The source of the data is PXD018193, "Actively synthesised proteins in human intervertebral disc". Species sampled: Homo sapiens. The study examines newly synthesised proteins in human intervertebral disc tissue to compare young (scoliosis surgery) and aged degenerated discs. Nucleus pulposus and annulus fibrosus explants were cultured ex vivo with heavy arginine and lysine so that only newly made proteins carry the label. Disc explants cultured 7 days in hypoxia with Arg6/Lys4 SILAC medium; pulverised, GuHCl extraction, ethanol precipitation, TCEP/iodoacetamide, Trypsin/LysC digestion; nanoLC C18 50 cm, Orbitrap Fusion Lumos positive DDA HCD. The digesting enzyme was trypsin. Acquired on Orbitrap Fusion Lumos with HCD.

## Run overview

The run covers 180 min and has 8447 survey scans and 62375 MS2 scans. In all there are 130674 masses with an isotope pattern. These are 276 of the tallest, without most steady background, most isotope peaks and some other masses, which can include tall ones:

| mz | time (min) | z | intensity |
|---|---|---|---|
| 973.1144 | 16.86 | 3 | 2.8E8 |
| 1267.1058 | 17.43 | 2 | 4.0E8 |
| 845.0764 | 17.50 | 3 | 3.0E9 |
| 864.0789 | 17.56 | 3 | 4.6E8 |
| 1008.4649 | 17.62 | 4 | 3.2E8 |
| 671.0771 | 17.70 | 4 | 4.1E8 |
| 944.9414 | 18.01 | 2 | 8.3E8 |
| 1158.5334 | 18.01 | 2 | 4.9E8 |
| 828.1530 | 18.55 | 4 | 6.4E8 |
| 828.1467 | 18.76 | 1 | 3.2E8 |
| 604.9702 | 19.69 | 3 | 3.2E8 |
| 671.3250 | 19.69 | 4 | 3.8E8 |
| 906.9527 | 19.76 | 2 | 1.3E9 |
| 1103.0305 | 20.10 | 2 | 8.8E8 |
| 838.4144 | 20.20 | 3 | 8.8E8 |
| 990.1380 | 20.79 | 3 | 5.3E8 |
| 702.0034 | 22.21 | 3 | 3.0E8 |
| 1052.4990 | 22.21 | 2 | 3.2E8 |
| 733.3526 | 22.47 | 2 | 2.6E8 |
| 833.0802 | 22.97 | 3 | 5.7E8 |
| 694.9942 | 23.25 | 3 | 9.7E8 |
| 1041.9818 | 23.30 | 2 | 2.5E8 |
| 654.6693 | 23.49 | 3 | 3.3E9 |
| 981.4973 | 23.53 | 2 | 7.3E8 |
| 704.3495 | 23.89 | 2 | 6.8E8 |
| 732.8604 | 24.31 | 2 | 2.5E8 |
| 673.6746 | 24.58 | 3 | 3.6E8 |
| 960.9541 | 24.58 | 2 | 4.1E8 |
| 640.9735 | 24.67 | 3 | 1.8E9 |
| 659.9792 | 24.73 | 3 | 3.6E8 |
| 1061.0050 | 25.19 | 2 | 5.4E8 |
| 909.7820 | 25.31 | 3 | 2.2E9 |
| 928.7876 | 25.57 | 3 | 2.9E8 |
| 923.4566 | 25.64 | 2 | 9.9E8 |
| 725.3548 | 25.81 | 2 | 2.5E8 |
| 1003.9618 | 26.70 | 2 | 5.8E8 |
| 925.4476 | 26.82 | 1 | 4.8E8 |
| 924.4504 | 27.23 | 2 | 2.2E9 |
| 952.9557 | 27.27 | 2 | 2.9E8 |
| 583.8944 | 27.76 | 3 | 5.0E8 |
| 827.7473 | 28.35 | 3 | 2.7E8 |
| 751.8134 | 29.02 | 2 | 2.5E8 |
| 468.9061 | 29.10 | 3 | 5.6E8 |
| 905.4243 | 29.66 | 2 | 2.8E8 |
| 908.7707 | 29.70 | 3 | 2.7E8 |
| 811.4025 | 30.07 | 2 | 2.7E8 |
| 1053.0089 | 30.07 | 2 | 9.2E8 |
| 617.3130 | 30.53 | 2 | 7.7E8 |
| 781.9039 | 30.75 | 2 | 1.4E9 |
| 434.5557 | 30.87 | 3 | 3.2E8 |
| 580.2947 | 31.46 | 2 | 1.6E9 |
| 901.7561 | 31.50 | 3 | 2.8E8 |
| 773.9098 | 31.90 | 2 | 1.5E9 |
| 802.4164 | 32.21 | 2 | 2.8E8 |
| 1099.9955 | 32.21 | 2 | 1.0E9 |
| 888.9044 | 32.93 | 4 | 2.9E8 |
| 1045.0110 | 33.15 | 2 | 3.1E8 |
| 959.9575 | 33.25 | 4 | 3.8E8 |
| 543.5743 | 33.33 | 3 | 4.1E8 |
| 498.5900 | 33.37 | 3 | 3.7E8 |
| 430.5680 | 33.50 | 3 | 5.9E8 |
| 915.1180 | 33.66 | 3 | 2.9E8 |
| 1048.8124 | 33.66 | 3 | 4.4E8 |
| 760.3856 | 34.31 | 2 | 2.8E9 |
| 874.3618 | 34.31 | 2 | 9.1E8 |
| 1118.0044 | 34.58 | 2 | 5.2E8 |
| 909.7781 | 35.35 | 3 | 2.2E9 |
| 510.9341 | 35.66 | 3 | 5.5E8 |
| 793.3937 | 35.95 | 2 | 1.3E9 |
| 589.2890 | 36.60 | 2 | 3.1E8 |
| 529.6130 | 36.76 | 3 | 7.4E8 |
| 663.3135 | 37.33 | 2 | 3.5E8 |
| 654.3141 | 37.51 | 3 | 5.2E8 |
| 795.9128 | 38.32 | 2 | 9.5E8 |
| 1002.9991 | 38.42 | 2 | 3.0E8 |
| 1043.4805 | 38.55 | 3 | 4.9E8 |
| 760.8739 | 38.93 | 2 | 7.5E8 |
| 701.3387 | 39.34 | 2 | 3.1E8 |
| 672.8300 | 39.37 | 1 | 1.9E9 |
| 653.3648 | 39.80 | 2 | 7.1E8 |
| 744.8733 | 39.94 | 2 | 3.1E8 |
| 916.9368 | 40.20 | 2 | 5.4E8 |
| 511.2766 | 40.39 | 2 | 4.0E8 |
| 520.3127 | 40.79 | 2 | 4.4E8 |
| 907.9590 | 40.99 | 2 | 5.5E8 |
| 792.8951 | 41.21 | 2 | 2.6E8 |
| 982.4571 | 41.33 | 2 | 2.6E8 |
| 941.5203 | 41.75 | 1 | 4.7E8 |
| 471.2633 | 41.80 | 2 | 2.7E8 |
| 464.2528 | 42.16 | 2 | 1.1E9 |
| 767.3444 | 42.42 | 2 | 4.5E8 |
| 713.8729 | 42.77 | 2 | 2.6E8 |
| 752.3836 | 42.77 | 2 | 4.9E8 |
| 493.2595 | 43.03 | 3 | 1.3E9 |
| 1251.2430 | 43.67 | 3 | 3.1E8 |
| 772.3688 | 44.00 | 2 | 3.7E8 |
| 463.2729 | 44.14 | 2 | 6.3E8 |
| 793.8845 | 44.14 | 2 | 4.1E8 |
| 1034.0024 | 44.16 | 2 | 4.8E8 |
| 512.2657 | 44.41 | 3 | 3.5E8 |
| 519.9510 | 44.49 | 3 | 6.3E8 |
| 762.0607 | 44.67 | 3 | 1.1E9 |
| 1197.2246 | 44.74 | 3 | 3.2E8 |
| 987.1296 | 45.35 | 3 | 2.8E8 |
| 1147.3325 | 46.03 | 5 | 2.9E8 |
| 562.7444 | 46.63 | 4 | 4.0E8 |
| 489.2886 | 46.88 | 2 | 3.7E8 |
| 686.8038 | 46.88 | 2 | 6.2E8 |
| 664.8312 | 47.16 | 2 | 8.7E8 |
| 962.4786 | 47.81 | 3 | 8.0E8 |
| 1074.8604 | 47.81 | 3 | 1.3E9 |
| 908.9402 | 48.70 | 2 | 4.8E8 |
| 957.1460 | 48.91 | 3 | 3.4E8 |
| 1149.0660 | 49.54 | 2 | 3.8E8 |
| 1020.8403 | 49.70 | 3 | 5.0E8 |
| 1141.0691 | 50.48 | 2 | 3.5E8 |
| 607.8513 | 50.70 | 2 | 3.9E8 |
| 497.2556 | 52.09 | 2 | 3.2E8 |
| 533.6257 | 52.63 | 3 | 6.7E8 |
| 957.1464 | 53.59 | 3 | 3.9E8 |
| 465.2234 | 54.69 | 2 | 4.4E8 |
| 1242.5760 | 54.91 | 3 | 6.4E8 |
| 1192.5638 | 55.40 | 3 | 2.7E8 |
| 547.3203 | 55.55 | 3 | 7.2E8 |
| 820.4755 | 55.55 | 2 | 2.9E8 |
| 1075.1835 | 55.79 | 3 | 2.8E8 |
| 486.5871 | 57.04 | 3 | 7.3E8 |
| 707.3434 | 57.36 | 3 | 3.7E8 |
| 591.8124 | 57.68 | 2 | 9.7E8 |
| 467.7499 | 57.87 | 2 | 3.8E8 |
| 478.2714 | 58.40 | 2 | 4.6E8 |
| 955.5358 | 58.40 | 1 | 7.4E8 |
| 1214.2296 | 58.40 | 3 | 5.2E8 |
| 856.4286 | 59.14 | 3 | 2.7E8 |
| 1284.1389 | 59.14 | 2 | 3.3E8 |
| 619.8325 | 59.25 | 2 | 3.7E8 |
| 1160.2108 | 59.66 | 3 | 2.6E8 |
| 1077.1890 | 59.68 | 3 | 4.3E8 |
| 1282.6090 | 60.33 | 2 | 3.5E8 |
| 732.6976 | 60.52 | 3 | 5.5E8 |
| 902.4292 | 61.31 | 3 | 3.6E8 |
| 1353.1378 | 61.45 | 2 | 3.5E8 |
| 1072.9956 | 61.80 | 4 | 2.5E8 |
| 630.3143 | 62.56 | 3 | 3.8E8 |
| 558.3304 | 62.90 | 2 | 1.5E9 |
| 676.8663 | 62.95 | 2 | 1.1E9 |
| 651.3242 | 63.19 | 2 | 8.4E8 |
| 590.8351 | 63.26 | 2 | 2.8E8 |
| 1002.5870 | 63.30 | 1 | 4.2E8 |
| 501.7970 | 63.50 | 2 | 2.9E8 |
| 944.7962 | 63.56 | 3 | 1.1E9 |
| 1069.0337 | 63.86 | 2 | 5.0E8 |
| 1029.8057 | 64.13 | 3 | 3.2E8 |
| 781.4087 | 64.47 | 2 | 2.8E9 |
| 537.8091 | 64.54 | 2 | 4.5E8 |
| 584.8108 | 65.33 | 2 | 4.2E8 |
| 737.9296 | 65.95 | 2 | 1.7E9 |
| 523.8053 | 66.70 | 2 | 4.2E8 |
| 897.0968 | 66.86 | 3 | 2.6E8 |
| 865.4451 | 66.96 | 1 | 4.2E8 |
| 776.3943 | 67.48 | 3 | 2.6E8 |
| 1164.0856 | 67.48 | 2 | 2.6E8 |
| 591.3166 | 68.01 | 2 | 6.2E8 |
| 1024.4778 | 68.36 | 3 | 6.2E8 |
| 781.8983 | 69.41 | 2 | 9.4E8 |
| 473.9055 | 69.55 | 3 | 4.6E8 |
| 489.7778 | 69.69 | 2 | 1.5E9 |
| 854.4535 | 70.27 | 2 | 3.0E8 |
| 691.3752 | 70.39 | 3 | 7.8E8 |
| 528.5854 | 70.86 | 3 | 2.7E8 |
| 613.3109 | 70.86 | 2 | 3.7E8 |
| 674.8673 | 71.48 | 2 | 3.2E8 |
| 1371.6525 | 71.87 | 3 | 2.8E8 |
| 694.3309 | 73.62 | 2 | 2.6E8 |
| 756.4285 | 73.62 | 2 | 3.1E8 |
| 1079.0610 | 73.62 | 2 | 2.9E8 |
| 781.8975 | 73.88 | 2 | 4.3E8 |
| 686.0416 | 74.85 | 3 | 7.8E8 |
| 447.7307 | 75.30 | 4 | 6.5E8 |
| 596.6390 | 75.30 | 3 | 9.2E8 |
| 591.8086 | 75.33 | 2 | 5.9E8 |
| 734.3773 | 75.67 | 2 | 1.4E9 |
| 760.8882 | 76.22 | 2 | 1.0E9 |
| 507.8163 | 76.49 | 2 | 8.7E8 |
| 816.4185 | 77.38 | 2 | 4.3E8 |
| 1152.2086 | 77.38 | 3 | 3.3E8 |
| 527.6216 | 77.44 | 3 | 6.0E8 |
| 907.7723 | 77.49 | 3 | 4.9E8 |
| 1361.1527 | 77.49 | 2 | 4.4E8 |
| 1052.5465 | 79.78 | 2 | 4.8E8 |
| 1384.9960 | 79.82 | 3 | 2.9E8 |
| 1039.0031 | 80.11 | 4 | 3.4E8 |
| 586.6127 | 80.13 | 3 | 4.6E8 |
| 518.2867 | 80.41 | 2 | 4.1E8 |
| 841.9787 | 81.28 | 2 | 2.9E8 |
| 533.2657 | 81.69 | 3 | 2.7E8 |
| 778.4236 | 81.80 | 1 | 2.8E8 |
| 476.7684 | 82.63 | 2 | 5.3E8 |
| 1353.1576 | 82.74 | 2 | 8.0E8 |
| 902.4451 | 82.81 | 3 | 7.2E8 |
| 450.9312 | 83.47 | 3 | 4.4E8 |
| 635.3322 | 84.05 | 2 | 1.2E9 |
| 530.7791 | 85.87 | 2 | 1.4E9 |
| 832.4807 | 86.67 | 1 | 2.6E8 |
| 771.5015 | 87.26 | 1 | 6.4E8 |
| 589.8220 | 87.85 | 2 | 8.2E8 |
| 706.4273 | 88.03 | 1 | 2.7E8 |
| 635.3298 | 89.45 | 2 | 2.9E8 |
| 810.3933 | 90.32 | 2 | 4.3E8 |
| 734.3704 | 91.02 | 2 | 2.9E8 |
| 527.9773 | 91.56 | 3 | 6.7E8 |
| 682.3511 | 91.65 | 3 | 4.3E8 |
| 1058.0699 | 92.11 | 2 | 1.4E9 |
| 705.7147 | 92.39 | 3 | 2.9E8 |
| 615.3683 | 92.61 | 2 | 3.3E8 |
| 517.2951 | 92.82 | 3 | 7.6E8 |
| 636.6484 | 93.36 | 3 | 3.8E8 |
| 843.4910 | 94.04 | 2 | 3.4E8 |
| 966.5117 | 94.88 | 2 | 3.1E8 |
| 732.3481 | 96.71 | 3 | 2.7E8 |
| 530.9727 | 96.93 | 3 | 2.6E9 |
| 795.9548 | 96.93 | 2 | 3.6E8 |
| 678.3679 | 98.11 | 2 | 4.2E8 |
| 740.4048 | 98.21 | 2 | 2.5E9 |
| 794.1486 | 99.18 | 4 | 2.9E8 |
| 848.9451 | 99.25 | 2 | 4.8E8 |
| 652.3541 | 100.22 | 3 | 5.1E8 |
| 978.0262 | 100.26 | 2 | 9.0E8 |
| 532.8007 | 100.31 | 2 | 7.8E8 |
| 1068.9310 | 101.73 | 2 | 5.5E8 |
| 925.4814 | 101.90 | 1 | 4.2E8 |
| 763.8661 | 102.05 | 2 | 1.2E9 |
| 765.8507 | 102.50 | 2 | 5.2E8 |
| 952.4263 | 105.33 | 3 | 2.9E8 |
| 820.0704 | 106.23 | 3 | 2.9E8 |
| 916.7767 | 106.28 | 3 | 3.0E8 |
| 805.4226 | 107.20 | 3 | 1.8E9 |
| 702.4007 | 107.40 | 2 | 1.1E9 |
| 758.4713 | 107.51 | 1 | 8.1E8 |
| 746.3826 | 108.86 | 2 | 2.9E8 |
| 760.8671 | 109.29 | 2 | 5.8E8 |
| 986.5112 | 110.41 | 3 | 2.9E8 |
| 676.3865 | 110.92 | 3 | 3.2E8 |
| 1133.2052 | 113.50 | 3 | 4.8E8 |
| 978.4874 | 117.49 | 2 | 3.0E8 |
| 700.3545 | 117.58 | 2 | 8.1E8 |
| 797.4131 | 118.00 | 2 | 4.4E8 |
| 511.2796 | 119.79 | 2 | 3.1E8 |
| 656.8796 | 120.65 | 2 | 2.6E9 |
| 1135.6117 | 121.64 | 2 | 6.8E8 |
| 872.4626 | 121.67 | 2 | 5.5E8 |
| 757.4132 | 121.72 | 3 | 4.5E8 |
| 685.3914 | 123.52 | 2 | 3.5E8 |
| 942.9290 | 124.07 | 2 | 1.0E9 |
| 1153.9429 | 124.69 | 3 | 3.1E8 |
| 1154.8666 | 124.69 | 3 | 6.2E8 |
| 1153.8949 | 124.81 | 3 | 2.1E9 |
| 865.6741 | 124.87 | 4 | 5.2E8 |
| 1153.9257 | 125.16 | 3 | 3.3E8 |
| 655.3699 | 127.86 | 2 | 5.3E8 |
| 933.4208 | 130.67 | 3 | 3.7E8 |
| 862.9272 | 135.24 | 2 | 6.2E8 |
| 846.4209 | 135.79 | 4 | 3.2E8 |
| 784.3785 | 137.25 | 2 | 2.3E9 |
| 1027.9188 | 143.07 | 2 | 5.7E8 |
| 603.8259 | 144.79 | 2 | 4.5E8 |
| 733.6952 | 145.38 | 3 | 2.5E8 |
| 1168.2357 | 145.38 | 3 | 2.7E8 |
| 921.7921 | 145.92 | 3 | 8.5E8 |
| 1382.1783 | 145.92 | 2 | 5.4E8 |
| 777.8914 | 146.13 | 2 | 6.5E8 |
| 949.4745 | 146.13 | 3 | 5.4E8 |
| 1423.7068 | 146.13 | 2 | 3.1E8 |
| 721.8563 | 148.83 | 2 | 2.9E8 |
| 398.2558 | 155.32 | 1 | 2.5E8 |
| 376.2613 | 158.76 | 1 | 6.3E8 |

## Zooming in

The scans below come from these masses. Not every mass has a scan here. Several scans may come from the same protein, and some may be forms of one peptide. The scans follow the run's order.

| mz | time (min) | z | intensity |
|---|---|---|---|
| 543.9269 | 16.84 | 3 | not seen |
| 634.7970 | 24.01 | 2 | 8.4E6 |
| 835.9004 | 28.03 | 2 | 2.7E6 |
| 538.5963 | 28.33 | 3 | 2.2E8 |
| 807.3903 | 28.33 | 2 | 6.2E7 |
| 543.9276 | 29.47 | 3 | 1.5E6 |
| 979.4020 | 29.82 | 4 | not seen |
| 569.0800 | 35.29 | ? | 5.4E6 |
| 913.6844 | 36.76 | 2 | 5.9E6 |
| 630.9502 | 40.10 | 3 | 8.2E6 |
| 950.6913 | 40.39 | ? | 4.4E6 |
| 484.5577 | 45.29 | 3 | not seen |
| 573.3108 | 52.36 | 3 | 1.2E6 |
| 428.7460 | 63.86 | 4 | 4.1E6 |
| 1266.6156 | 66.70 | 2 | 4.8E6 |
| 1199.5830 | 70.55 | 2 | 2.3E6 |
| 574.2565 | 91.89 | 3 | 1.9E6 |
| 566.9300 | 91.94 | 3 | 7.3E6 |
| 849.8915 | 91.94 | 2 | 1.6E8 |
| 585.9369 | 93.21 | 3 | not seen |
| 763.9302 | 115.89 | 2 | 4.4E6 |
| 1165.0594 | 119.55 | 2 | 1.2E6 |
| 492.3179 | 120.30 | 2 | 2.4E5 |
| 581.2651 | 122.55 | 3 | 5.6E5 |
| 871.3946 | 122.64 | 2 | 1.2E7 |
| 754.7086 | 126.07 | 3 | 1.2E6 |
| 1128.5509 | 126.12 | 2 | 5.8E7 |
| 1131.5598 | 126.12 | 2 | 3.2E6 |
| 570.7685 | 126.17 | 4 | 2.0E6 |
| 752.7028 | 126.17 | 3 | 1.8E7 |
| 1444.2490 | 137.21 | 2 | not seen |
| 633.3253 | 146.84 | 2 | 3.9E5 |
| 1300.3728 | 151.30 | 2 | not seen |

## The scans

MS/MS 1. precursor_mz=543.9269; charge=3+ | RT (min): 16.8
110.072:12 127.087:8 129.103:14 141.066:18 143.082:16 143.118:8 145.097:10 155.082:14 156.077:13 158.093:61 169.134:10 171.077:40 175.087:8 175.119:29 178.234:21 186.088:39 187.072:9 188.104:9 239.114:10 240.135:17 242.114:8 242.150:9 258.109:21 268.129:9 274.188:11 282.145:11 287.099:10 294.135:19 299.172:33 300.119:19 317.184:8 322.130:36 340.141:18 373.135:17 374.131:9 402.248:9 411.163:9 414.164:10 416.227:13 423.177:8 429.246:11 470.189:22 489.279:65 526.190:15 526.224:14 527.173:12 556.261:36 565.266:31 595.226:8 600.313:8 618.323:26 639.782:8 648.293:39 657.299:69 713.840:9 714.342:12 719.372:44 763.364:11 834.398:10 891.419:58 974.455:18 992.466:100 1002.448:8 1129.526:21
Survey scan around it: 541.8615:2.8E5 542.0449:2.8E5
Sequence: NALW(+15.99)HTGDTESQVR
Reliability: 90%
Fragment annotation: 110.072 = H immonium | 158.093 = a2 | 175.119 = y1 | 186.088 = b2 | 239.114 = internal HT | 274.188 = y2 | 282.145 = b3-NH3 | 299.172 = b3 | 340.141 = internal W(+15.99)H | 402.248 = y3 | 411.163 = internal HTGD | 489.279 = y4 | 556.261 = y10-H2O 2+ | 565.266 = y10 2+ | 600.313 = y5-H2O | 618.323 = y5 | 657.299 = y11-H2O 2+ | 713.840 = y12-H2O 2+ | 714.342 = y12-H2O 2+ isotope | 719.372 = y6 | 834.398 = y7 | 891.419 = y8 | 974.455 = y9-H2O | 992.466 = y9 | 1129.526 = y10

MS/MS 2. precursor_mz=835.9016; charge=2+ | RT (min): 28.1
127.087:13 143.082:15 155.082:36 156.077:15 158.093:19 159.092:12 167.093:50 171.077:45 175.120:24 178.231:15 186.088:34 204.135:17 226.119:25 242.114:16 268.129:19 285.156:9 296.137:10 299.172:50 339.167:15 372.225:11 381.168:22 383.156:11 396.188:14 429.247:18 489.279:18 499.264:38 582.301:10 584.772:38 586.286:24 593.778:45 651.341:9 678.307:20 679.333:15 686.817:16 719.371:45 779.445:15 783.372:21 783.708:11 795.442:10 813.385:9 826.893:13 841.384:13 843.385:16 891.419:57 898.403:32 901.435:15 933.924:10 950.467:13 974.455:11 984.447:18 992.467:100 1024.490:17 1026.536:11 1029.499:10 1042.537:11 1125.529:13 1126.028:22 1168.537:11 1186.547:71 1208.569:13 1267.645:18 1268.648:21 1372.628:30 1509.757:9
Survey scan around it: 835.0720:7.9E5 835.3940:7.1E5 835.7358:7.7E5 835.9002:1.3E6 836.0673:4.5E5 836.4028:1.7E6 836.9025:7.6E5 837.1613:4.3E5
Against scan 1, this peptide measures about 41.03 Da heavier. Recurring here: that scan's b2, b3, y1, y4, y6, y8 and y9.
Sequence: NALWH(+57.02)TGDTESQVR
Reliability: 75%
Fragment annotation: 158.093 = a2 | 159.092 = W immonium | 175.120 = y1 | 186.088 = b2 | 296.137 = internal H(+57.02)T | 299.172 = b3 | 381.168 = internal WH(+57.02) | 489.279 = y4 | 584.772 = y10-H2O 2+ | 593.778 = y10 2+ | 651.341 = a5 | 678.307 = y11-NH3 2+ | 679.333 = b5 | 686.817 = y11 2+ | 719.371 = y6 | 826.893 = p-H2O 2+ | 891.419 = y8 | 974.455 = y9-H2O | 992.467 = y9 | 1168.537 = y10-H2O | 1186.547 = y10 | 1372.628 = y11

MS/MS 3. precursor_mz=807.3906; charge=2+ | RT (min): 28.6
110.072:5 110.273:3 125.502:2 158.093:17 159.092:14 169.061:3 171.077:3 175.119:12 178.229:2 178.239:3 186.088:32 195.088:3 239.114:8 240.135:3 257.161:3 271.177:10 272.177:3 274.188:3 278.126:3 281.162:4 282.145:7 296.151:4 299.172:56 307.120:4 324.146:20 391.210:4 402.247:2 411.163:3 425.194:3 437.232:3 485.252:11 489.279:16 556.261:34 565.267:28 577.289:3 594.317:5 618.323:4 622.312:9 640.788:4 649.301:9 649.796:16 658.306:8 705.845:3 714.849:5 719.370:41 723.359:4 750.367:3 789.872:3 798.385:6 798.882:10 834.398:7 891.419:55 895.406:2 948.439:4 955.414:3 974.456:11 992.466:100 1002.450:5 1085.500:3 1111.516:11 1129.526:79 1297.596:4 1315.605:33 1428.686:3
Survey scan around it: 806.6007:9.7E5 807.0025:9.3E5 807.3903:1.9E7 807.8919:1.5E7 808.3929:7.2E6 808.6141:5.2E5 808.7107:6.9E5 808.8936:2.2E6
Relative to scan 1, this peptide measures about 15.99 Da lighter. The peaks in common include that scan's y4, y5, y6, y7, y8, y9, y10 and y10 2+.
Sequence: NALWHTGDTESQVR
Reliability: 99%
Fragment annotation: 110.072 = H immonium | 158.093 = a2 | 159.092 = W immonium | 169.061 = b2-NH3 | 175.119 = y1 | 186.088 = b2 | 239.114 = internal HT | 257.161 = y2-NH3 | 271.177 = a3 | 274.188 = y2 | 281.162 = b3-H2O | 282.145 = b3-NH3 | 296.151 = internal WH-CO | 299.172 = b3 | 324.146 = internal WH | 402.247 = y3 | 411.163 = internal HTGD | 425.194 = internal WHT | 437.232 = internal LWH | 485.252 = b4 | 489.279 = y4 | 556.261 = y10-H2O 2+ | 565.267 = y10 2+ | 594.317 = a5 | 618.323 = y5 | 622.312 = b5 | 649.301 = y11-H2O 2+ | 649.796 = y11-NH3 2+ | 658.306 = y11 2+ | 705.845 = y12-H2O 2+ | 714.849 = y12 2+ | 719.370 = y6 | 723.359 = b6 | 750.367 = y13 2+ | 798.385 = p-H2O 2+ | 798.882 = p-NH3 2+ | 834.398 = y7 | 891.419 = y8 | 895.406 = b8 | 974.456 = y9-H2O | 992.466 = y9 | 1111.516 = y10-H2O | 1129.526 = y10 | 1297.596 = y11-H2O | 1315.605 = y11 | 1428.686 = y12

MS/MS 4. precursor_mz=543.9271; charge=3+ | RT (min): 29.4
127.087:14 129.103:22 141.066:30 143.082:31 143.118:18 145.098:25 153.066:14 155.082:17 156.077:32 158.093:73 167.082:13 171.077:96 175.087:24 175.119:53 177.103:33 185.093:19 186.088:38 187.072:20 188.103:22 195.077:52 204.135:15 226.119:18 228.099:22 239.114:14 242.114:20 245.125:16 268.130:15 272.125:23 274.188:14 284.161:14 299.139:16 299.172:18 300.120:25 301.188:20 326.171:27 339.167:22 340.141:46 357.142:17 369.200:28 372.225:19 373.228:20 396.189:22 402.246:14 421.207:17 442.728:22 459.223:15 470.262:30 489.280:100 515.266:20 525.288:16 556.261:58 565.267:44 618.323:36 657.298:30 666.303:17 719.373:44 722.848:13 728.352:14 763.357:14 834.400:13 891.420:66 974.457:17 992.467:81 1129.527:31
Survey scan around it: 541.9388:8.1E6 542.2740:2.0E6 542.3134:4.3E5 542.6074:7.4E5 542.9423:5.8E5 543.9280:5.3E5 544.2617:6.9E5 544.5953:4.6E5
The same precursor as scan 1, but 13 min later. Recurring here: scan 1's y4, y5, y6, y7, y8, y9, y10 and y10 2+.
Sequence: NALW(+15.99)HTGDTESQVR
Reliability: 90%
Fragment annotation: 158.093 = a2 | 175.119 = y1 | 186.088 = b2 | 239.114 = internal HT | 274.188 = y2 | 299.172 = b3 | 340.141 = internal W(+15.99)H | 402.246 = y3 | 489.280 = y4 | 556.261 = y10-H2O 2+ | 565.267 = y10 2+ | 618.323 = y5 | 657.298 = y11-H2O 2+ | 666.303 = y11 2+ | 719.373 = y6 | 722.848 = y12 2+ | 834.400 = y7 | 891.420 = y8 | 974.457 = y9-H2O | 992.467 = y9 | 1129.527 = y10

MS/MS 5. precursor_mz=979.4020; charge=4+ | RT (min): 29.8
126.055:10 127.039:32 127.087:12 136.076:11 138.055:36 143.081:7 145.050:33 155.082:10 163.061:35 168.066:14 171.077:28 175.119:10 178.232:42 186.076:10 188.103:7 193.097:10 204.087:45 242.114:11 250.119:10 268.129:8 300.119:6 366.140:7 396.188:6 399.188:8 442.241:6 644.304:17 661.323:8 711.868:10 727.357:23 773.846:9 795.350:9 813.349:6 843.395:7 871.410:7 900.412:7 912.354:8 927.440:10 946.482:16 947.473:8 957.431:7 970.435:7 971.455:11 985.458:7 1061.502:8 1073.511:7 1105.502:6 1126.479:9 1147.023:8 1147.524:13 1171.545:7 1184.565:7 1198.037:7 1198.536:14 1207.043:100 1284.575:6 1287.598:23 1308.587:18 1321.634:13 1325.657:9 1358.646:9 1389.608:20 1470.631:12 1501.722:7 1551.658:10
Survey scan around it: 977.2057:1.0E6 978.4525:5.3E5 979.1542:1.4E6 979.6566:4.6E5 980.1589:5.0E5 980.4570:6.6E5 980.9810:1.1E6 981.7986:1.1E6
Sequence: YRC(+57.02)N(+1702.58)DTIPEDYETHQLR with an M+2 precursor
Reliability: 90%
Fragment annotation: 136.076 = Y immonium | 138.055 = HexNAc fragment oxonium | 168.066 = HexNAc-2H2O oxonium | 175.119 = y1 | 186.076 = HexNAc-H2O oxonium | 204.087 = HexNAc oxonium | 366.140 = HexHexNAc oxonium | 644.304 = y10 2+ | 946.482 = y7 | 1061.502 = y8 | 1105.502 = Y0 2+ | 1207.043 = Y1 2+ | 1287.598 = y10 | 1308.587 = Y2 2+ | 1389.608 = Y3 2+ | 1470.631 = Y4 2+ | 1501.722 = y12 | 1551.658 = Y5 2+

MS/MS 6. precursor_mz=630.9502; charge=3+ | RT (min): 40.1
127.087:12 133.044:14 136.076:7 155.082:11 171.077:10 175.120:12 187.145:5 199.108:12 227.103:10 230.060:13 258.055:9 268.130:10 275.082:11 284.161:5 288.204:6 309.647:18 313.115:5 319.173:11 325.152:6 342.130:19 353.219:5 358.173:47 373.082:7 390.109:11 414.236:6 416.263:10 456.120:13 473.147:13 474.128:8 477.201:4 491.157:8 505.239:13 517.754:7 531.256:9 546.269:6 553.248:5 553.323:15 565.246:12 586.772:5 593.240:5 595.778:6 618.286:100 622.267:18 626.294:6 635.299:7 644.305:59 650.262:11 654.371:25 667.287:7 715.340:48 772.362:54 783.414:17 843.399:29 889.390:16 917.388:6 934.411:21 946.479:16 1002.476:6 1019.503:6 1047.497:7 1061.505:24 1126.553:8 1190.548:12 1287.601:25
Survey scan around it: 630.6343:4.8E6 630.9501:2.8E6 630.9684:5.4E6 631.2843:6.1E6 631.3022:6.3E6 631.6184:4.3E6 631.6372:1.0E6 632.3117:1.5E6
Sequence: C(+57.02)NDTIPEDYETHQLR
Reliability: 99%
Fragment annotation: 133.044 = a1 | 136.076 = Y immonium | 175.120 = y1 | 258.055 = b2-NH3 | 275.082 = b2 | 288.204 = y2 | 319.173 = y5-NH3 2+ | 342.130 = internal PED | 373.082 = b3-NH3 | 390.109 = b3 | 416.263 = y3 | 473.147 = b4-H2O | 474.128 = b4-NH3 | 491.157 = b4 | 531.256 = y8 2+ | 553.323 = y4 | 586.772 = y9-H2O 2+ | 595.778 = y9 2+ | 635.299 = y10-H2O 2+ | 644.305 = y10 2+ | 654.371 = y5 | 783.414 = y6 | 946.479 = y7 | 1061.505 = y8 | 1190.548 = y9 | 1287.601 = y10

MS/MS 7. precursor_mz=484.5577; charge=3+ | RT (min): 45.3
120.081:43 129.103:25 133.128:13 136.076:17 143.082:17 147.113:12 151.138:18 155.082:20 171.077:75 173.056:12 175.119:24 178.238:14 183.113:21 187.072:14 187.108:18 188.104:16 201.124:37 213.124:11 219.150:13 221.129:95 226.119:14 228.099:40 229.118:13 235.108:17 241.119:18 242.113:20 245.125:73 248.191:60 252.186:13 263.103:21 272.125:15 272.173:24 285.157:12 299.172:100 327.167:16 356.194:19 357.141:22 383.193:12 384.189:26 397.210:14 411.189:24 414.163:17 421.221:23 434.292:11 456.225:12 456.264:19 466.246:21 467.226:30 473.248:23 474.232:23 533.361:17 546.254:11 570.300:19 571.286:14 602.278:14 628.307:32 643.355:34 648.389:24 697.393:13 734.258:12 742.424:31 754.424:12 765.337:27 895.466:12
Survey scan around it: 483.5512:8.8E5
Sequence: TFDSSC(+57.02)HFFATK(+4.03)
Reliability: 35%
Fragment annotation: 120.081 = F immonium | 133.128 = y1-H2O | 151.138 = y1 | 221.129 = a2 | 252.186 = y2 | 602.278 = y10 2+ | 754.424 = y6

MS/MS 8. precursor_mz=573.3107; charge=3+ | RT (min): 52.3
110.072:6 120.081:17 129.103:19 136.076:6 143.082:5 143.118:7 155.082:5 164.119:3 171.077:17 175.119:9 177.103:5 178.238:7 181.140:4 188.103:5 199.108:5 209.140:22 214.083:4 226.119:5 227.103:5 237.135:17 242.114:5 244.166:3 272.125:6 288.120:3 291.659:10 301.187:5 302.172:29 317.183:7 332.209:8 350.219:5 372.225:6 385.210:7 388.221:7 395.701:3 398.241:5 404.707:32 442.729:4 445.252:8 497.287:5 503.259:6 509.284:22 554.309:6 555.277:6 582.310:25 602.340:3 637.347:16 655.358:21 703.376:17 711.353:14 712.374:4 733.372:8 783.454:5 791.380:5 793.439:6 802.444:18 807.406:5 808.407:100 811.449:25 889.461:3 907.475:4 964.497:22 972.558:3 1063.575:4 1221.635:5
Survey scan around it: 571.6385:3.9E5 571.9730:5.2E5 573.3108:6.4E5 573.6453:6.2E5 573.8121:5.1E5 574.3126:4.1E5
Sequence: HVLFGTVGVPEHTYR(+6.02)
Reliability: 99%
Fragment annotation: 110.072 = H immonium | 120.081 = F immonium | 136.076 = Y immonium | 181.140 = y1 | 199.108 = internal PE-CO | 209.140 = a2 | 227.103 = internal PE | 237.135 = b2 | 291.659 = y4 2+ | 332.209 = b3-H2O | 350.219 = b3 | 395.701 = y6-H2O 2+ | 404.707 = y6 2+ | 445.252 = y3 | 497.287 = b4 | 554.309 = b5 | 582.310 = y4 | 655.358 = b6 | 711.353 = y5 | 783.454 = a8 | 791.380 = y6-NH3 | 793.439 = b8-H2O | 808.407 = y6 | 811.449 = b8 | 889.461 = y7-H2O | 907.475 = y7 | 964.497 = y8 | 1063.575 = y9 | 1221.635 = y11

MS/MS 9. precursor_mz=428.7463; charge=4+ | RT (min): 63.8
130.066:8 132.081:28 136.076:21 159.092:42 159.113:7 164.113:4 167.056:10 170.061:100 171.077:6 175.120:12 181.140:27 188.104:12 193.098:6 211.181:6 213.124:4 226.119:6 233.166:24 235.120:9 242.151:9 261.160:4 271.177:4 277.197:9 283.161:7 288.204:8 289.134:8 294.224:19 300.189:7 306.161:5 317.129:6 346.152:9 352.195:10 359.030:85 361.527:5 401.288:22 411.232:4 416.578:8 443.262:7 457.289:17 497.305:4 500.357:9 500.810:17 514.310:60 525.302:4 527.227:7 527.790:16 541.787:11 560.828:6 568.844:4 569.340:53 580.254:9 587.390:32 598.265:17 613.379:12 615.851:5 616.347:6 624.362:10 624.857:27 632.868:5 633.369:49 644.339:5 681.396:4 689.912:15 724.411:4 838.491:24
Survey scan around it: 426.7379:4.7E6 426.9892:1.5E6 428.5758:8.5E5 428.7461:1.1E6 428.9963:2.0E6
Sequence: WFLQHR(+6.02)PQVGYIR(+6.02)
Reliability: 99%
Fragment annotation: 136.076 = Y immonium | 159.092 = W immonium | 164.113 = y1-NH3 | 181.140 = y1 | 226.119 = internal PQ | 233.166 = internal FL-CO | 242.151 = internal LQ | 261.160 = internal FL | 277.197 = y2-NH3 | 294.224 = y2 | 300.189 = internal HR(+6.02) | 306.161 = a2 | 411.232 = y7-NH3 2+ | 457.289 = y3 | 500.810 = y8 2+ | 514.310 = y4 | 525.302 = internal QHR(+6.02)P | 541.787 = b8-NH3 2+ | 560.828 = y9-NH3 2+ | 569.340 = y9 2+ | 613.379 = y5 | 624.857 = y10-NH3 2+ | 633.369 = y10 2+ | 681.396 = y11-NH3 2+ | 689.912 = y11 2+ | 724.411 = y6-NH3 | 838.491 = y7

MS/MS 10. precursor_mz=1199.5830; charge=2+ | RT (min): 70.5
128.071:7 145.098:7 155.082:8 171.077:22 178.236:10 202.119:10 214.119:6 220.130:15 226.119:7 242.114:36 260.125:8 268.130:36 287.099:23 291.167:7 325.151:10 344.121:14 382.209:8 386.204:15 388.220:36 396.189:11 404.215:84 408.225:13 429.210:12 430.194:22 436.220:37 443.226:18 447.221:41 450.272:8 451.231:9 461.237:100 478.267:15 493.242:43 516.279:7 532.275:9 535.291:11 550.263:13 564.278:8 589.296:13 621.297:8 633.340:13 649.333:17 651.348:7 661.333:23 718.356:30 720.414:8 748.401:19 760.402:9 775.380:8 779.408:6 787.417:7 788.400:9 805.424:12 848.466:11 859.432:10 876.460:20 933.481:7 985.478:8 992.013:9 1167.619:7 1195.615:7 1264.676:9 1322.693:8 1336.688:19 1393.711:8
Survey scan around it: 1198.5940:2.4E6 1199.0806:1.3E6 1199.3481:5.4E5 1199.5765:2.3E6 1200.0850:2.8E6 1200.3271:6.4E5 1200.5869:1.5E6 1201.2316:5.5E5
Sequence: none found

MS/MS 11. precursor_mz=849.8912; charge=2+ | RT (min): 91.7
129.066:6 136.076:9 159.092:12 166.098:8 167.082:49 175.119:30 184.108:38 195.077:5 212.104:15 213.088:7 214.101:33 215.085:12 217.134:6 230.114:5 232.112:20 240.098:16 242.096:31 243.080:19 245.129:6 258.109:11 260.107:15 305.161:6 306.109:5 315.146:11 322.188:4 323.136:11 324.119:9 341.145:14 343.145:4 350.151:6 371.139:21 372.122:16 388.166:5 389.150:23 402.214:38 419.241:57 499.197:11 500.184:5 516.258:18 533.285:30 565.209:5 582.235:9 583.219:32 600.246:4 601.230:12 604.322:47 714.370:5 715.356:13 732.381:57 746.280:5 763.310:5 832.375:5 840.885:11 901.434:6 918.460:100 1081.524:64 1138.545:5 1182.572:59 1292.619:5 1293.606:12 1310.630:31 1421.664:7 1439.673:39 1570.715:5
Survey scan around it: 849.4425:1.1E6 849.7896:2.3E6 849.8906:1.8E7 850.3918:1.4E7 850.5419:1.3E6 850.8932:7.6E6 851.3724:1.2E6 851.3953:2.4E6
Sequence: QMEQTYWQANPFR
Reliability: 99%
Fragment annotation: 136.076 = Y immonium | 159.092 = W immonium | 175.119 = y1 | 184.108 = internal NP-CO | 212.104 = internal NP | 217.134 = internal PF-CO | 230.114 = internal QT | 232.112 = a2 | 240.098 = internal EQ-H2O | 242.096 = b2-H2O | 243.080 = b2-NH3 | 245.129 = internal PF | 258.109 = internal EQ | 260.107 = b2 | 305.161 = y2-NH3 | 315.146 = internal WQ | 322.188 = y2 | 350.151 = internal YW | 371.139 = b3-H2O | 372.122 = b3-NH3 | 389.150 = b3 | 402.214 = y3-NH3 | 419.241 = y3 | 499.197 = b4-H2O | 500.184 = b4-NH3 | 516.258 = y4-NH3 | 533.285 = y4 | 600.246 = b5-H2O | 601.230 = b5-NH3 | 604.322 = y5 | 715.356 = y6-NH3 | 732.381 = y6 | 763.310 = b6-H2O | 840.885 = p-H2O 2+ | 901.434 = y7-NH3 | 918.460 = y7 | 1081.524 = y8 | 1182.572 = y9 | 1292.619 = y10-H2O | 1293.606 = y10-NH3 | 1310.630 = y10 | 1421.664 = y11-H2O | 1439.673 = y11 | 1570.715 = y12

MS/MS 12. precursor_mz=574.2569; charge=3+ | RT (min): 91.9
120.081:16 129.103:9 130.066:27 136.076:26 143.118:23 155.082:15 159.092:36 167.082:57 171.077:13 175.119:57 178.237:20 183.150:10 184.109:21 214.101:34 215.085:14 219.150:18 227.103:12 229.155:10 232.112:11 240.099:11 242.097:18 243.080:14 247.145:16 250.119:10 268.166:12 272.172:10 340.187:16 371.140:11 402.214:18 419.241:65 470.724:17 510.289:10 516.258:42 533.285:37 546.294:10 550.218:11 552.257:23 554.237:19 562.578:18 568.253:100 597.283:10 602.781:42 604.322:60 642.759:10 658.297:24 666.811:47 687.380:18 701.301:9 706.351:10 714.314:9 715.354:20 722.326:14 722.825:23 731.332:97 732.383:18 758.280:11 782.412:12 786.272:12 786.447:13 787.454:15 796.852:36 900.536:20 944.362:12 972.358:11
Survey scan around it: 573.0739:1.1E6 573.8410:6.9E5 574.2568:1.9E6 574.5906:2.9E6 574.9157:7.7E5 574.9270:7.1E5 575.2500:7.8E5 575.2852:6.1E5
Sequence: no confident match

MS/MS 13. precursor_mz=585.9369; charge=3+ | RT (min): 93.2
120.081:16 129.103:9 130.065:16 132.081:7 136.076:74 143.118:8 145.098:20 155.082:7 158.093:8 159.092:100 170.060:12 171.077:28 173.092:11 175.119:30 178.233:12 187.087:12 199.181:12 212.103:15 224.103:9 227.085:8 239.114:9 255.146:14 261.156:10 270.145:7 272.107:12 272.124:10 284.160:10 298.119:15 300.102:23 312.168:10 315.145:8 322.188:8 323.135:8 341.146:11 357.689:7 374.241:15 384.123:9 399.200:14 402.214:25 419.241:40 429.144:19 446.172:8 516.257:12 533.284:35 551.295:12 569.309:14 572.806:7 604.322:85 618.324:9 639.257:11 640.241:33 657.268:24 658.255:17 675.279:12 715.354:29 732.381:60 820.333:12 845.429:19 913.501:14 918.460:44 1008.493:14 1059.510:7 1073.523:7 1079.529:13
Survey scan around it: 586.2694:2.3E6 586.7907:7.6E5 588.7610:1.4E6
Sequence: (+57.02)-QMEQTYWQANPFR
Reliability: 45%
Alternative assignments: QM(+57.02)EQTYWQANPFR, probability 25%
The site of the modification is ambiguous.
Fragment annotation (first sequence): 120.081 = F immonium | 136.076 = Y immonium | 158.093 = a1 | 159.092 = W immonium | 175.119 = y1 | 212.103 = internal NP | 300.102 = b2-NH3 | 315.145 = internal WQ | 322.188 = y2 | 402.214 = y3-NH3 | 419.241 = y3 | 429.144 = b3-NH3 | 446.172 = b3 | 516.257 = y4-NH3 | 533.284 = y4 | 604.322 = y5 | 657.268 = b5-H2O | 658.255 = b5-NH3 | 675.279 = b5 | 715.354 = y6-NH3 | 732.381 = y6 | 820.333 = b6-H2O | 918.460 = y7

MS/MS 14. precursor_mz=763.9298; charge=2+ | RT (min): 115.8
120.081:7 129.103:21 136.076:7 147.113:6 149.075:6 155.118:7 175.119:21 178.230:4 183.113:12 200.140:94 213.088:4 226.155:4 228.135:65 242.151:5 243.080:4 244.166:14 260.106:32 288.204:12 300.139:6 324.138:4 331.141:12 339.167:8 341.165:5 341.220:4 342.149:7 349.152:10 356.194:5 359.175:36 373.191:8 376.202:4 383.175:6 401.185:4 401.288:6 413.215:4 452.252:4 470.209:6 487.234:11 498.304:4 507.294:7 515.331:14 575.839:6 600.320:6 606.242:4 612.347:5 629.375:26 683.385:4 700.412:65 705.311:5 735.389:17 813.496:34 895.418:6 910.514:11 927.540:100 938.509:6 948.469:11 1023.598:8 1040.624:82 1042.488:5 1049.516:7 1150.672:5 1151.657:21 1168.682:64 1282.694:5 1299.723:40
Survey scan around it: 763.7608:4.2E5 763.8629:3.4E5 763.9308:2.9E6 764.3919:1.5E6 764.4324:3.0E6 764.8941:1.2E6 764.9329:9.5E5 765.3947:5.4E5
Sequence: NLMQLNMAK(+4.03)NALR(+6.02)
Reliability: 80%
Fragment annotation: 200.140 = a2 | 228.135 = b2 | 242.151 = internal QL | 260.106 = internal MQ | 341.165 = b3-H2O | 342.149 = b3-NH3 | 356.194 = internal QLN | 359.175 = b3 | 373.191 = internal LMQ | 470.209 = b4-NH3 | 487.234 = b4 | 600.320 = b5 | 813.496 = y7 | 910.514 = y8-NH3 | 927.540 = y8 | 1023.598 = y9-NH3 | 1040.624 = y9 | 1151.657 = y10-NH3 | 1168.682 = y10 | 1282.694 = y11-NH3 | 1299.723 = y11

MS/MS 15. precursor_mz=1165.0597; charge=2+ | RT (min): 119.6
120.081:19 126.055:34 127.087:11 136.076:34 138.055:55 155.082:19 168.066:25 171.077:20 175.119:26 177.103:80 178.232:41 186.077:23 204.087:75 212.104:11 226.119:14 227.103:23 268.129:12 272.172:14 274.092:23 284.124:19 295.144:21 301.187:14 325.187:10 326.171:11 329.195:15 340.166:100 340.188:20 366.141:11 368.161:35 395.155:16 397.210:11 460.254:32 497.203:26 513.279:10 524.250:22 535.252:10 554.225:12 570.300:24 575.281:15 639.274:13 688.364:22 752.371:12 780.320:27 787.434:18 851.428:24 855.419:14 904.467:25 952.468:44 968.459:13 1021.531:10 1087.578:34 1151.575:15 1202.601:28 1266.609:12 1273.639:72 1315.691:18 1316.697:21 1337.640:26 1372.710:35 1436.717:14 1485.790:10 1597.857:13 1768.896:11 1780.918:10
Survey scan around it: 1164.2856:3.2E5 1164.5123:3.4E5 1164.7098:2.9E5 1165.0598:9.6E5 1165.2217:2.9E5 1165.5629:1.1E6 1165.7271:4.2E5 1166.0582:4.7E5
Sequence: (+57.02)-FYEGPELVADSNVVLDTTM(+15.99)R
Reliability: 75%
Fragment annotation: 120.081 = F immonium | 136.076 = Y immonium | 175.119 = y1 | 177.103 = a1 | 284.124 = internal EGP | 340.166 = a2 | 340.188 = internal PEL | 368.161 = b2 | 397.210 = internal GPEL | 460.254 = y4-CH4SO | 497.203 = b3 | 524.250 = y4 | 554.225 = b4 | 575.281 = y5-CH4SO | 639.274 = y5 | 688.364 = y6-CH4SO | 780.320 = b6 | 787.434 = y7-CH4SO | 851.428 = y7 | 1087.578 = y10-CH4SO | 1151.575 = y10 | 1202.601 = y11-CH4SO | 1266.609 = y11 | 1273.639 = y12-CH4SO | 1337.640 = y12 | 1372.710 = y13-CH4SO | 1436.717 = y13 | 1485.790 = y14-CH4SO

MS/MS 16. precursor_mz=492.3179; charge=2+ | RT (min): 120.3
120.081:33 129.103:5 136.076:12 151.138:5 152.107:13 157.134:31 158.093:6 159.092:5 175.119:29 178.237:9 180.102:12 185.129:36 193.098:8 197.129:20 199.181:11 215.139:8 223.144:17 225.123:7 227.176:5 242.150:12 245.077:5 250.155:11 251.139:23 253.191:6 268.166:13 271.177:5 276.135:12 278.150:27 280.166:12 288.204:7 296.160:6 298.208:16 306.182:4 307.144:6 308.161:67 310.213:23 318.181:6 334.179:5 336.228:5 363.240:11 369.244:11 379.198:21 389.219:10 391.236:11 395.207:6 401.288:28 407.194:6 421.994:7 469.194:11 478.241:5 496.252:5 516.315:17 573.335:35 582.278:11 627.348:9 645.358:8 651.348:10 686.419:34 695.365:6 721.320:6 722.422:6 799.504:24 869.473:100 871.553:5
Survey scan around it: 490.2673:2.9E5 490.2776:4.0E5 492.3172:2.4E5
Sequence: IAILGFAFK(+4.03)
Reliability: 99%
Fragment annotation: 120.081 = F immonium | 151.138 = y1 | 157.134 = a2 | 185.129 = b2 | 276.135 = internal GFA | 318.181 = internal LGF | 369.244 = y3 | 389.219 = internal LGFA | 516.315 = y4 | 573.335 = y5 | 686.419 = b7 | 799.504 = y7

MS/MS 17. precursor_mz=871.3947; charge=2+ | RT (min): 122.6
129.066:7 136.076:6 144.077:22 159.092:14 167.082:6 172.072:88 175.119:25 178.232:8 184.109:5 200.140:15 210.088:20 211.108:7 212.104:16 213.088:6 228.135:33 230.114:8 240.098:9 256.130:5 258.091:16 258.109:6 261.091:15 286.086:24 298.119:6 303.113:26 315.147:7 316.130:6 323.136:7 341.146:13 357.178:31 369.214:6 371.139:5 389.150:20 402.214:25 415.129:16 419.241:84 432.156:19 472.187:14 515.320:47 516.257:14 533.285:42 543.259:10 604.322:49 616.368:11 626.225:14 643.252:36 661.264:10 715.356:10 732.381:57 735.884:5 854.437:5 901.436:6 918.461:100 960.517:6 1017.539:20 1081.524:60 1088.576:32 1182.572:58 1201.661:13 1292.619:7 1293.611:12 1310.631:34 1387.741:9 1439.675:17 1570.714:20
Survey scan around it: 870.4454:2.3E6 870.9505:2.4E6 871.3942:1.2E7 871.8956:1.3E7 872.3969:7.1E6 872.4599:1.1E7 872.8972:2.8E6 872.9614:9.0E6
Relative to scan 11, the neutral mass is about 43.01 Da heavier. Recurring here: scan 11's y5, y6, y7, y8, y9, y10, y11 and y12. Moved by the same mass: that scan's b2 to 303.113, b3 to 432.156.
Sequence: (+43.01)-QMEQTYWQANPFR
Reliability: 90%
Fragment annotation: 136.076 = Y immonium | 144.077 = a1 | 159.092 = W immonium | 172.072 = b1 | 175.119 = y1 | 184.109 = internal NP-CO | 212.104 = internal NP | 230.114 = internal QT | 240.098 = internal EQ-H2O | 258.109 = internal EQ | 261.091 = internal ME | 286.086 = b2-NH3 | 303.113 = b2 | 315.147 = internal WQ | 371.139 = internal MEQ-H2O | 389.150 = internal MEQ | 402.214 = y3-NH3 | 415.129 = b3-NH3 | 419.241 = y3 | 432.156 = b3 | 516.257 = y4-NH3 | 533.285 = y4 | 604.322 = y5 | 643.252 = b5-H2O | 661.264 = b5 | 715.356 = y6-NH3 | 732.381 = y6 | 901.436 = y7-NH3 | 918.461 = y7 | 1081.524 = y8 | 1182.572 = y9 | 1292.619 = y10-H2O | 1293.611 = y10-NH3 | 1310.631 = y10 | 1439.675 = y11 | 1570.714 = y12

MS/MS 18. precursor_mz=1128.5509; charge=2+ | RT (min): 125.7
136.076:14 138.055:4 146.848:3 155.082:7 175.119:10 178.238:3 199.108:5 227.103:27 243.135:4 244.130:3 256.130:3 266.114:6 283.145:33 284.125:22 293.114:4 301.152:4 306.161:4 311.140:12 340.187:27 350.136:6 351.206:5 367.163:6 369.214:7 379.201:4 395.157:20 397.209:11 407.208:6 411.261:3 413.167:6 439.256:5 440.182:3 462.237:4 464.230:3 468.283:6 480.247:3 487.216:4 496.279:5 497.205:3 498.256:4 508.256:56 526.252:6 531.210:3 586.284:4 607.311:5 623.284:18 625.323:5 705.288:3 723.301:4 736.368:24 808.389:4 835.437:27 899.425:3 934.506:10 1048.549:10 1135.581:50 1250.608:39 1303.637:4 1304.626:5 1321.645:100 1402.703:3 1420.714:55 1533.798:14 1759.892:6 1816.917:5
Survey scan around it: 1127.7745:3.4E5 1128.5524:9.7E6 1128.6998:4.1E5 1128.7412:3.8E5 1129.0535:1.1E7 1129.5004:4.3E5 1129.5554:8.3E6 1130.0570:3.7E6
Sequence: FYEGPELVADSNVVLDTTMR
Reliability: 99%
Fragment annotation: 136.076 = Y immonium | 155.082 = internal GP | 175.119 = y1 | 199.108 = internal PE-CO | 227.103 = internal PE | 243.135 = internal EL | 266.114 = internal EGP-H2O | 283.145 = a2 | 284.125 = internal EGP | 293.114 = internal YE | 301.152 = internal SNV | 306.161 = y2 | 311.140 = b2 | 340.187 = internal PEL | 350.136 = internal YEG | 397.209 = internal GPEL | 407.208 = y3 | 413.167 = internal EGPE | 439.256 = internal PELV | 440.182 = b3 | 497.205 = b4 | 508.256 = y4 | 623.284 = y5 | 625.323 = internal PELVAD | 705.288 = b6-H2O | 723.301 = b6 | 736.368 = y6 | 835.437 = y7 | 934.506 = y8 | 1048.549 = y9 | 1135.581 = y10 | 1250.608 = y11 | 1303.637 = y12-H2O | 1304.626 = y12-NH3 | 1321.645 = y12 | 1402.703 = y13-H2O | 1420.714 = y13 | 1533.798 = y14 | 1759.892 = y16 | 1816.917 = y17

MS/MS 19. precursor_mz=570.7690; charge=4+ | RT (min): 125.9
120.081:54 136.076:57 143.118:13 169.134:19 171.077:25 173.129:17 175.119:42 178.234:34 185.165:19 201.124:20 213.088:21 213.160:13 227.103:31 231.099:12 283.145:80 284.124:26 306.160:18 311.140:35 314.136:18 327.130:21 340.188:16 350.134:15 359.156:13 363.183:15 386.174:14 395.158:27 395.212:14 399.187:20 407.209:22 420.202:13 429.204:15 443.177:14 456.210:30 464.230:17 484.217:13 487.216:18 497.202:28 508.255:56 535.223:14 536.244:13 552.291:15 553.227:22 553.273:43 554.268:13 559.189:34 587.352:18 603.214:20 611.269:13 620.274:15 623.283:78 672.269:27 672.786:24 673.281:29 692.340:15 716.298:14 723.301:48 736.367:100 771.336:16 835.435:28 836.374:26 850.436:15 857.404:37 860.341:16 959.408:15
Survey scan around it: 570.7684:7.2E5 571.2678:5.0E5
Against scan 18, this peptide measures about 23.96 Da heavier. Shared peaks include scan 18's b4, y1, y2, y3, y4, y5, y6 and y7.
Sequence: FYEGPELVADSNVVLDTTMR and an aluminium ion in place of three protons (+23.958 Da), position not fixed by the fragments
Reliability: 90%
Fragment annotation: 120.081 = F immonium | 136.076 = Y immonium | 175.119 = y1 | 283.145 = a2 | 284.124 = internal EGP | 306.160 = y2 | 311.140 = b2 | 350.134 = internal YEG | 407.209 = y3 | 497.202 = b4 | 508.255 = y4 | 623.283 = y5 | 736.367 = y6 | 835.435 = y7 | 860.341 = b7 | 959.408 = b8

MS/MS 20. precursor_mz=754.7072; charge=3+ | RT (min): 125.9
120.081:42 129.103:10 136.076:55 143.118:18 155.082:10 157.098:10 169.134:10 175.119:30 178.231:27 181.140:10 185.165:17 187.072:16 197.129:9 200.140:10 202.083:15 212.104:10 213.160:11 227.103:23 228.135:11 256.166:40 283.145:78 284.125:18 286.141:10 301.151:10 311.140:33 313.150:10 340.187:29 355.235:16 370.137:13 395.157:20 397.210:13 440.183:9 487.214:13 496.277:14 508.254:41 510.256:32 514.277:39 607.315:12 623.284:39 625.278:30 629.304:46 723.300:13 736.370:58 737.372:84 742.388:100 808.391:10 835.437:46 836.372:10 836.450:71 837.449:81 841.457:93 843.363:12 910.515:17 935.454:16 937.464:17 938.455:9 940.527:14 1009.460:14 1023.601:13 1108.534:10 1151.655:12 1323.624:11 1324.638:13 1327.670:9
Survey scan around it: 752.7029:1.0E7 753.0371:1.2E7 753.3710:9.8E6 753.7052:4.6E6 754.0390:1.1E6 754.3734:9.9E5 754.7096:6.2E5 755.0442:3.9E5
Against scan 18, this peptide measures about 6.01 Da heavier. Recurring here: scan 18's b2, b3 and b6. Shifted by that mass: scan 18's y4 to 514.277, y5 to 629.304, y6 to 742.388, y7 to 841.457, y8 to 940.527.
Sequence: FYEGPELVADSNVVLDTTMR(+6.02)
Reliability: 99%
Fragment annotation: 120.081 = F immonium | 136.076 = Y immonium | 181.140 = y1 | 283.145 = a2 | 284.125 = internal EGP | 286.141 = internal VAD | 301.151 = internal SNV | 311.140 = b2 | 340.187 = internal PEL | 397.210 = internal GPEL | 440.183 = b3 | 514.277 = y4 | 629.304 = y5 | 723.300 = b6 | 742.388 = y6 | 841.457 = y7 | 935.454 = b8 | 940.527 = y8 | 1327.670 = y12

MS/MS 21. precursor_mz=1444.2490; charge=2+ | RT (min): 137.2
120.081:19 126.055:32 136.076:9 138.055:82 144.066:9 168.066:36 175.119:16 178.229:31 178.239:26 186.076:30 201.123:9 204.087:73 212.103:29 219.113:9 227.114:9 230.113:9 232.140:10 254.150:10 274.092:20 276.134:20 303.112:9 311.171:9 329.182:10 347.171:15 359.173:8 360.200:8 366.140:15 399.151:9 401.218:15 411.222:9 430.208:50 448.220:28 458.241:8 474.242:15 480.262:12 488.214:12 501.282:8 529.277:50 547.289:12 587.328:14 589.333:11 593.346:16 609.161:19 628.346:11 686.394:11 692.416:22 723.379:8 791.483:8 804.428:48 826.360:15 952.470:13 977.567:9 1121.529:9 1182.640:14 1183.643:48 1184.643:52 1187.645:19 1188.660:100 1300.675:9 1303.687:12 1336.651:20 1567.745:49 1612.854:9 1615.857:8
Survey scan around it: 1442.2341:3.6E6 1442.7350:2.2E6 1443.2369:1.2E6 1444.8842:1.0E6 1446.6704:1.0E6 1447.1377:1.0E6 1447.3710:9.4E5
Sequence: AFQTVVLDPEGDAQIDPNWVVLNQGR(+6.02)
Reliability: 90%
Fragment annotation: 120.081 = F immonium | 219.113 = b2 | 311.171 = internal QTV-H2O | 329.182 = internal QTV | 347.171 = b3 | 399.151 = internal DPEG | 430.208 = b4-H2O | 448.220 = b4 | 480.262 = y4 | 529.277 = b5-H2O | 547.289 = b5 | 593.346 = y5 | 628.346 = b6-H2O | 692.416 = y6 | 791.483 = y7 | 977.567 = y8 | 1188.660 = y10 | 1303.687 = y11 | 1615.857 = y14

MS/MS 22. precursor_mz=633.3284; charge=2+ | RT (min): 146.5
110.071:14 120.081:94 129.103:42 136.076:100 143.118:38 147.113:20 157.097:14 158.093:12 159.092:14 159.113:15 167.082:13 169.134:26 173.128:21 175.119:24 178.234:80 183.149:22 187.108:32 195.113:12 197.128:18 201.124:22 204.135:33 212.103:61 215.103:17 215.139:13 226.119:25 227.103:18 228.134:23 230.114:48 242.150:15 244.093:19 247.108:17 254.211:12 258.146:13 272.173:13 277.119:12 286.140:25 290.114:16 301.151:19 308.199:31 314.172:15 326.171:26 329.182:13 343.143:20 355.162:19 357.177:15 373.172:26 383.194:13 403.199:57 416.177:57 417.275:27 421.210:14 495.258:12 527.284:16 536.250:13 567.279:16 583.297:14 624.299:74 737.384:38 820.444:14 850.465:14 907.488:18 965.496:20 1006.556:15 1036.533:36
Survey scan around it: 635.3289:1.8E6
Sequence: (+43.01)-SVADLLGSFEGK
Reliability: 85%
Fragment annotation: 120.081 = F immonium | 129.103 = y1-H2O | 147.113 = y1 | 187.108 = y2-NH3 | 204.135 = y2 | 212.103 = b2-H2O | 230.114 = b2 | 258.146 = internal LGS | 286.140 = internal VAD | 301.151 = b3 | 416.177 = b4 | 567.279 = y5 | 624.299 = y6 | 737.384 = y7 | 850.465 = y8 | 965.496 = y9 | 1036.533 = y10

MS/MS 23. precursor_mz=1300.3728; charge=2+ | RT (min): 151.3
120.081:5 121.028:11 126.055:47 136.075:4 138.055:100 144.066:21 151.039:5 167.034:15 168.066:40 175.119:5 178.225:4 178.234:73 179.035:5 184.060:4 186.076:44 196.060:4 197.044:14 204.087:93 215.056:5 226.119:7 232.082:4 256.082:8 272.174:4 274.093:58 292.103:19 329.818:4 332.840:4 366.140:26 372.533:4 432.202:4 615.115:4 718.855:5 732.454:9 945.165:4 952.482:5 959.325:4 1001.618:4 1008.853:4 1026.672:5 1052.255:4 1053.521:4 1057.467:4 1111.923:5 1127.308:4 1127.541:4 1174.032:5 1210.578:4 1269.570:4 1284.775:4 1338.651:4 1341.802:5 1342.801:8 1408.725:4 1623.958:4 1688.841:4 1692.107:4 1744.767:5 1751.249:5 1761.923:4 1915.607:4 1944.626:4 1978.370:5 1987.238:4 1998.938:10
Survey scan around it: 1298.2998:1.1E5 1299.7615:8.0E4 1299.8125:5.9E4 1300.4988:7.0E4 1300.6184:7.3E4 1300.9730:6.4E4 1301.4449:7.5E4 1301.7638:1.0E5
Sequence: no peptide assigned

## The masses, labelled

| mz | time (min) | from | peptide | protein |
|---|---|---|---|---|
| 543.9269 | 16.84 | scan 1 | NALW(+15.99)HTGDTESQVR | COMP |
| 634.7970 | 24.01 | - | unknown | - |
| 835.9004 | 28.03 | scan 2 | NALWH(+57.02)TGDTESQVR (uncertain) | COMP, if the peptide is right |
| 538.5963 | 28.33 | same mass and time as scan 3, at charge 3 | NALWHTGDTESQVR | COMP |
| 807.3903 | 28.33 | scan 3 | NALWHTGDTESQVR | COMP |
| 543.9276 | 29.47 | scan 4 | NALW(+15.99)HTGDTESQVR | COMP |
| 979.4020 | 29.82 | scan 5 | YRC(+57.02)N(+1702.58)DTIPEDYETHQLR with an M+2 precursor | COMP |
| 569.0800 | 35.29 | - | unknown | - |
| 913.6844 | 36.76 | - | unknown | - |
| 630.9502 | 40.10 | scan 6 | C(+57.02)NDTIPEDYETHQLR | COMP |
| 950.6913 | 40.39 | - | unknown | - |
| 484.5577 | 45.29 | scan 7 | TFDSSC(+57.02)HFFATK(+4.03) (only a guess) | SPARC, if the peptide is right |
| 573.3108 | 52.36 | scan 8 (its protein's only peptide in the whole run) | HVLFGTVGVPEHTYR(+6.02) | THY1 (rests on one peptide) |
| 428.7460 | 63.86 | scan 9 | WFLQHR(+6.02)PQVGYIR(+6.02) | COMP (or a close relative) |
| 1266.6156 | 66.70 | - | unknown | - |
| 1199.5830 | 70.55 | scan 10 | unknown | - |
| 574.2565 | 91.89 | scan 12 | unknown | - |
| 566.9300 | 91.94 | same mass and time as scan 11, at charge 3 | QMEQTYWQANPFR | COMP |
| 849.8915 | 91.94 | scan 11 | QMEQTYWQANPFR | COMP |
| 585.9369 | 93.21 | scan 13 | (+57.02)-QMEQTYWQANPFR (only a guess) | COMP, if the peptide is right |
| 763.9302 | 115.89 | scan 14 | NLMQLNMAK(+4.03)NALR(+6.02) (uncertain) | KERA, if the peptide is right |
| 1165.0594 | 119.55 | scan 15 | (+57.02)-FYEGPELVADSNVVLDTTM(+15.99)R (uncertain) | COMP, if the peptide is right |
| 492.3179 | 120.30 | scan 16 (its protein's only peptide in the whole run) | IAILGFAFK(+4.03) | UGDH (rests on one peptide) |
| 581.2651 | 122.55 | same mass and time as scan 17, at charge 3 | (+43.01)-QMEQTYWQANPFR | COMP |
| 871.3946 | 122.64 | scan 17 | (+43.01)-QMEQTYWQANPFR | COMP |
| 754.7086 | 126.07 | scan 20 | FYEGPELVADSNVVLDTTMR(+6.02) | COMP |
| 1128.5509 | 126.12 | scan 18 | FYEGPELVADSNVVLDTTMR | COMP |
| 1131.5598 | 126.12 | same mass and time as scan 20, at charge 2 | FYEGPELVADSNVVLDTTMR(+6.02) | COMP |
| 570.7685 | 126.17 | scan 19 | FYEGPELVADSNVVLDTTMR + an aluminium ion in place of three protons (+23.958 Da) (site open) | COMP |
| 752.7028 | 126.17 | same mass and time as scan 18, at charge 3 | FYEGPELVADSNVVLDTTMR | COMP |
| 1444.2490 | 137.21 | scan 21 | AFQTVVLDPEGDAQIDPNWVVLNQGR(+6.02) | COMP |
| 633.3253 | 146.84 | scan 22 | (+43.01)-SVADLLGSFEGK | CCDC80 |
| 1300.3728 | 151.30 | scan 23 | unknown | - |

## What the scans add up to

- Scans 1, 3, 4, 5, 6, 9, 11, 17, 18, 19, 20 and 21: 7 peptides of Cartilage oligomeric matrix protein (COMP, P49747). These scans cover residues 533-558, 616-628, 652-665, 684-696, 699-718 and 739-755 of its 757 residues. 1 of the peptides could also come from a close relative. Scans 2, 13 and 15 may belong here too.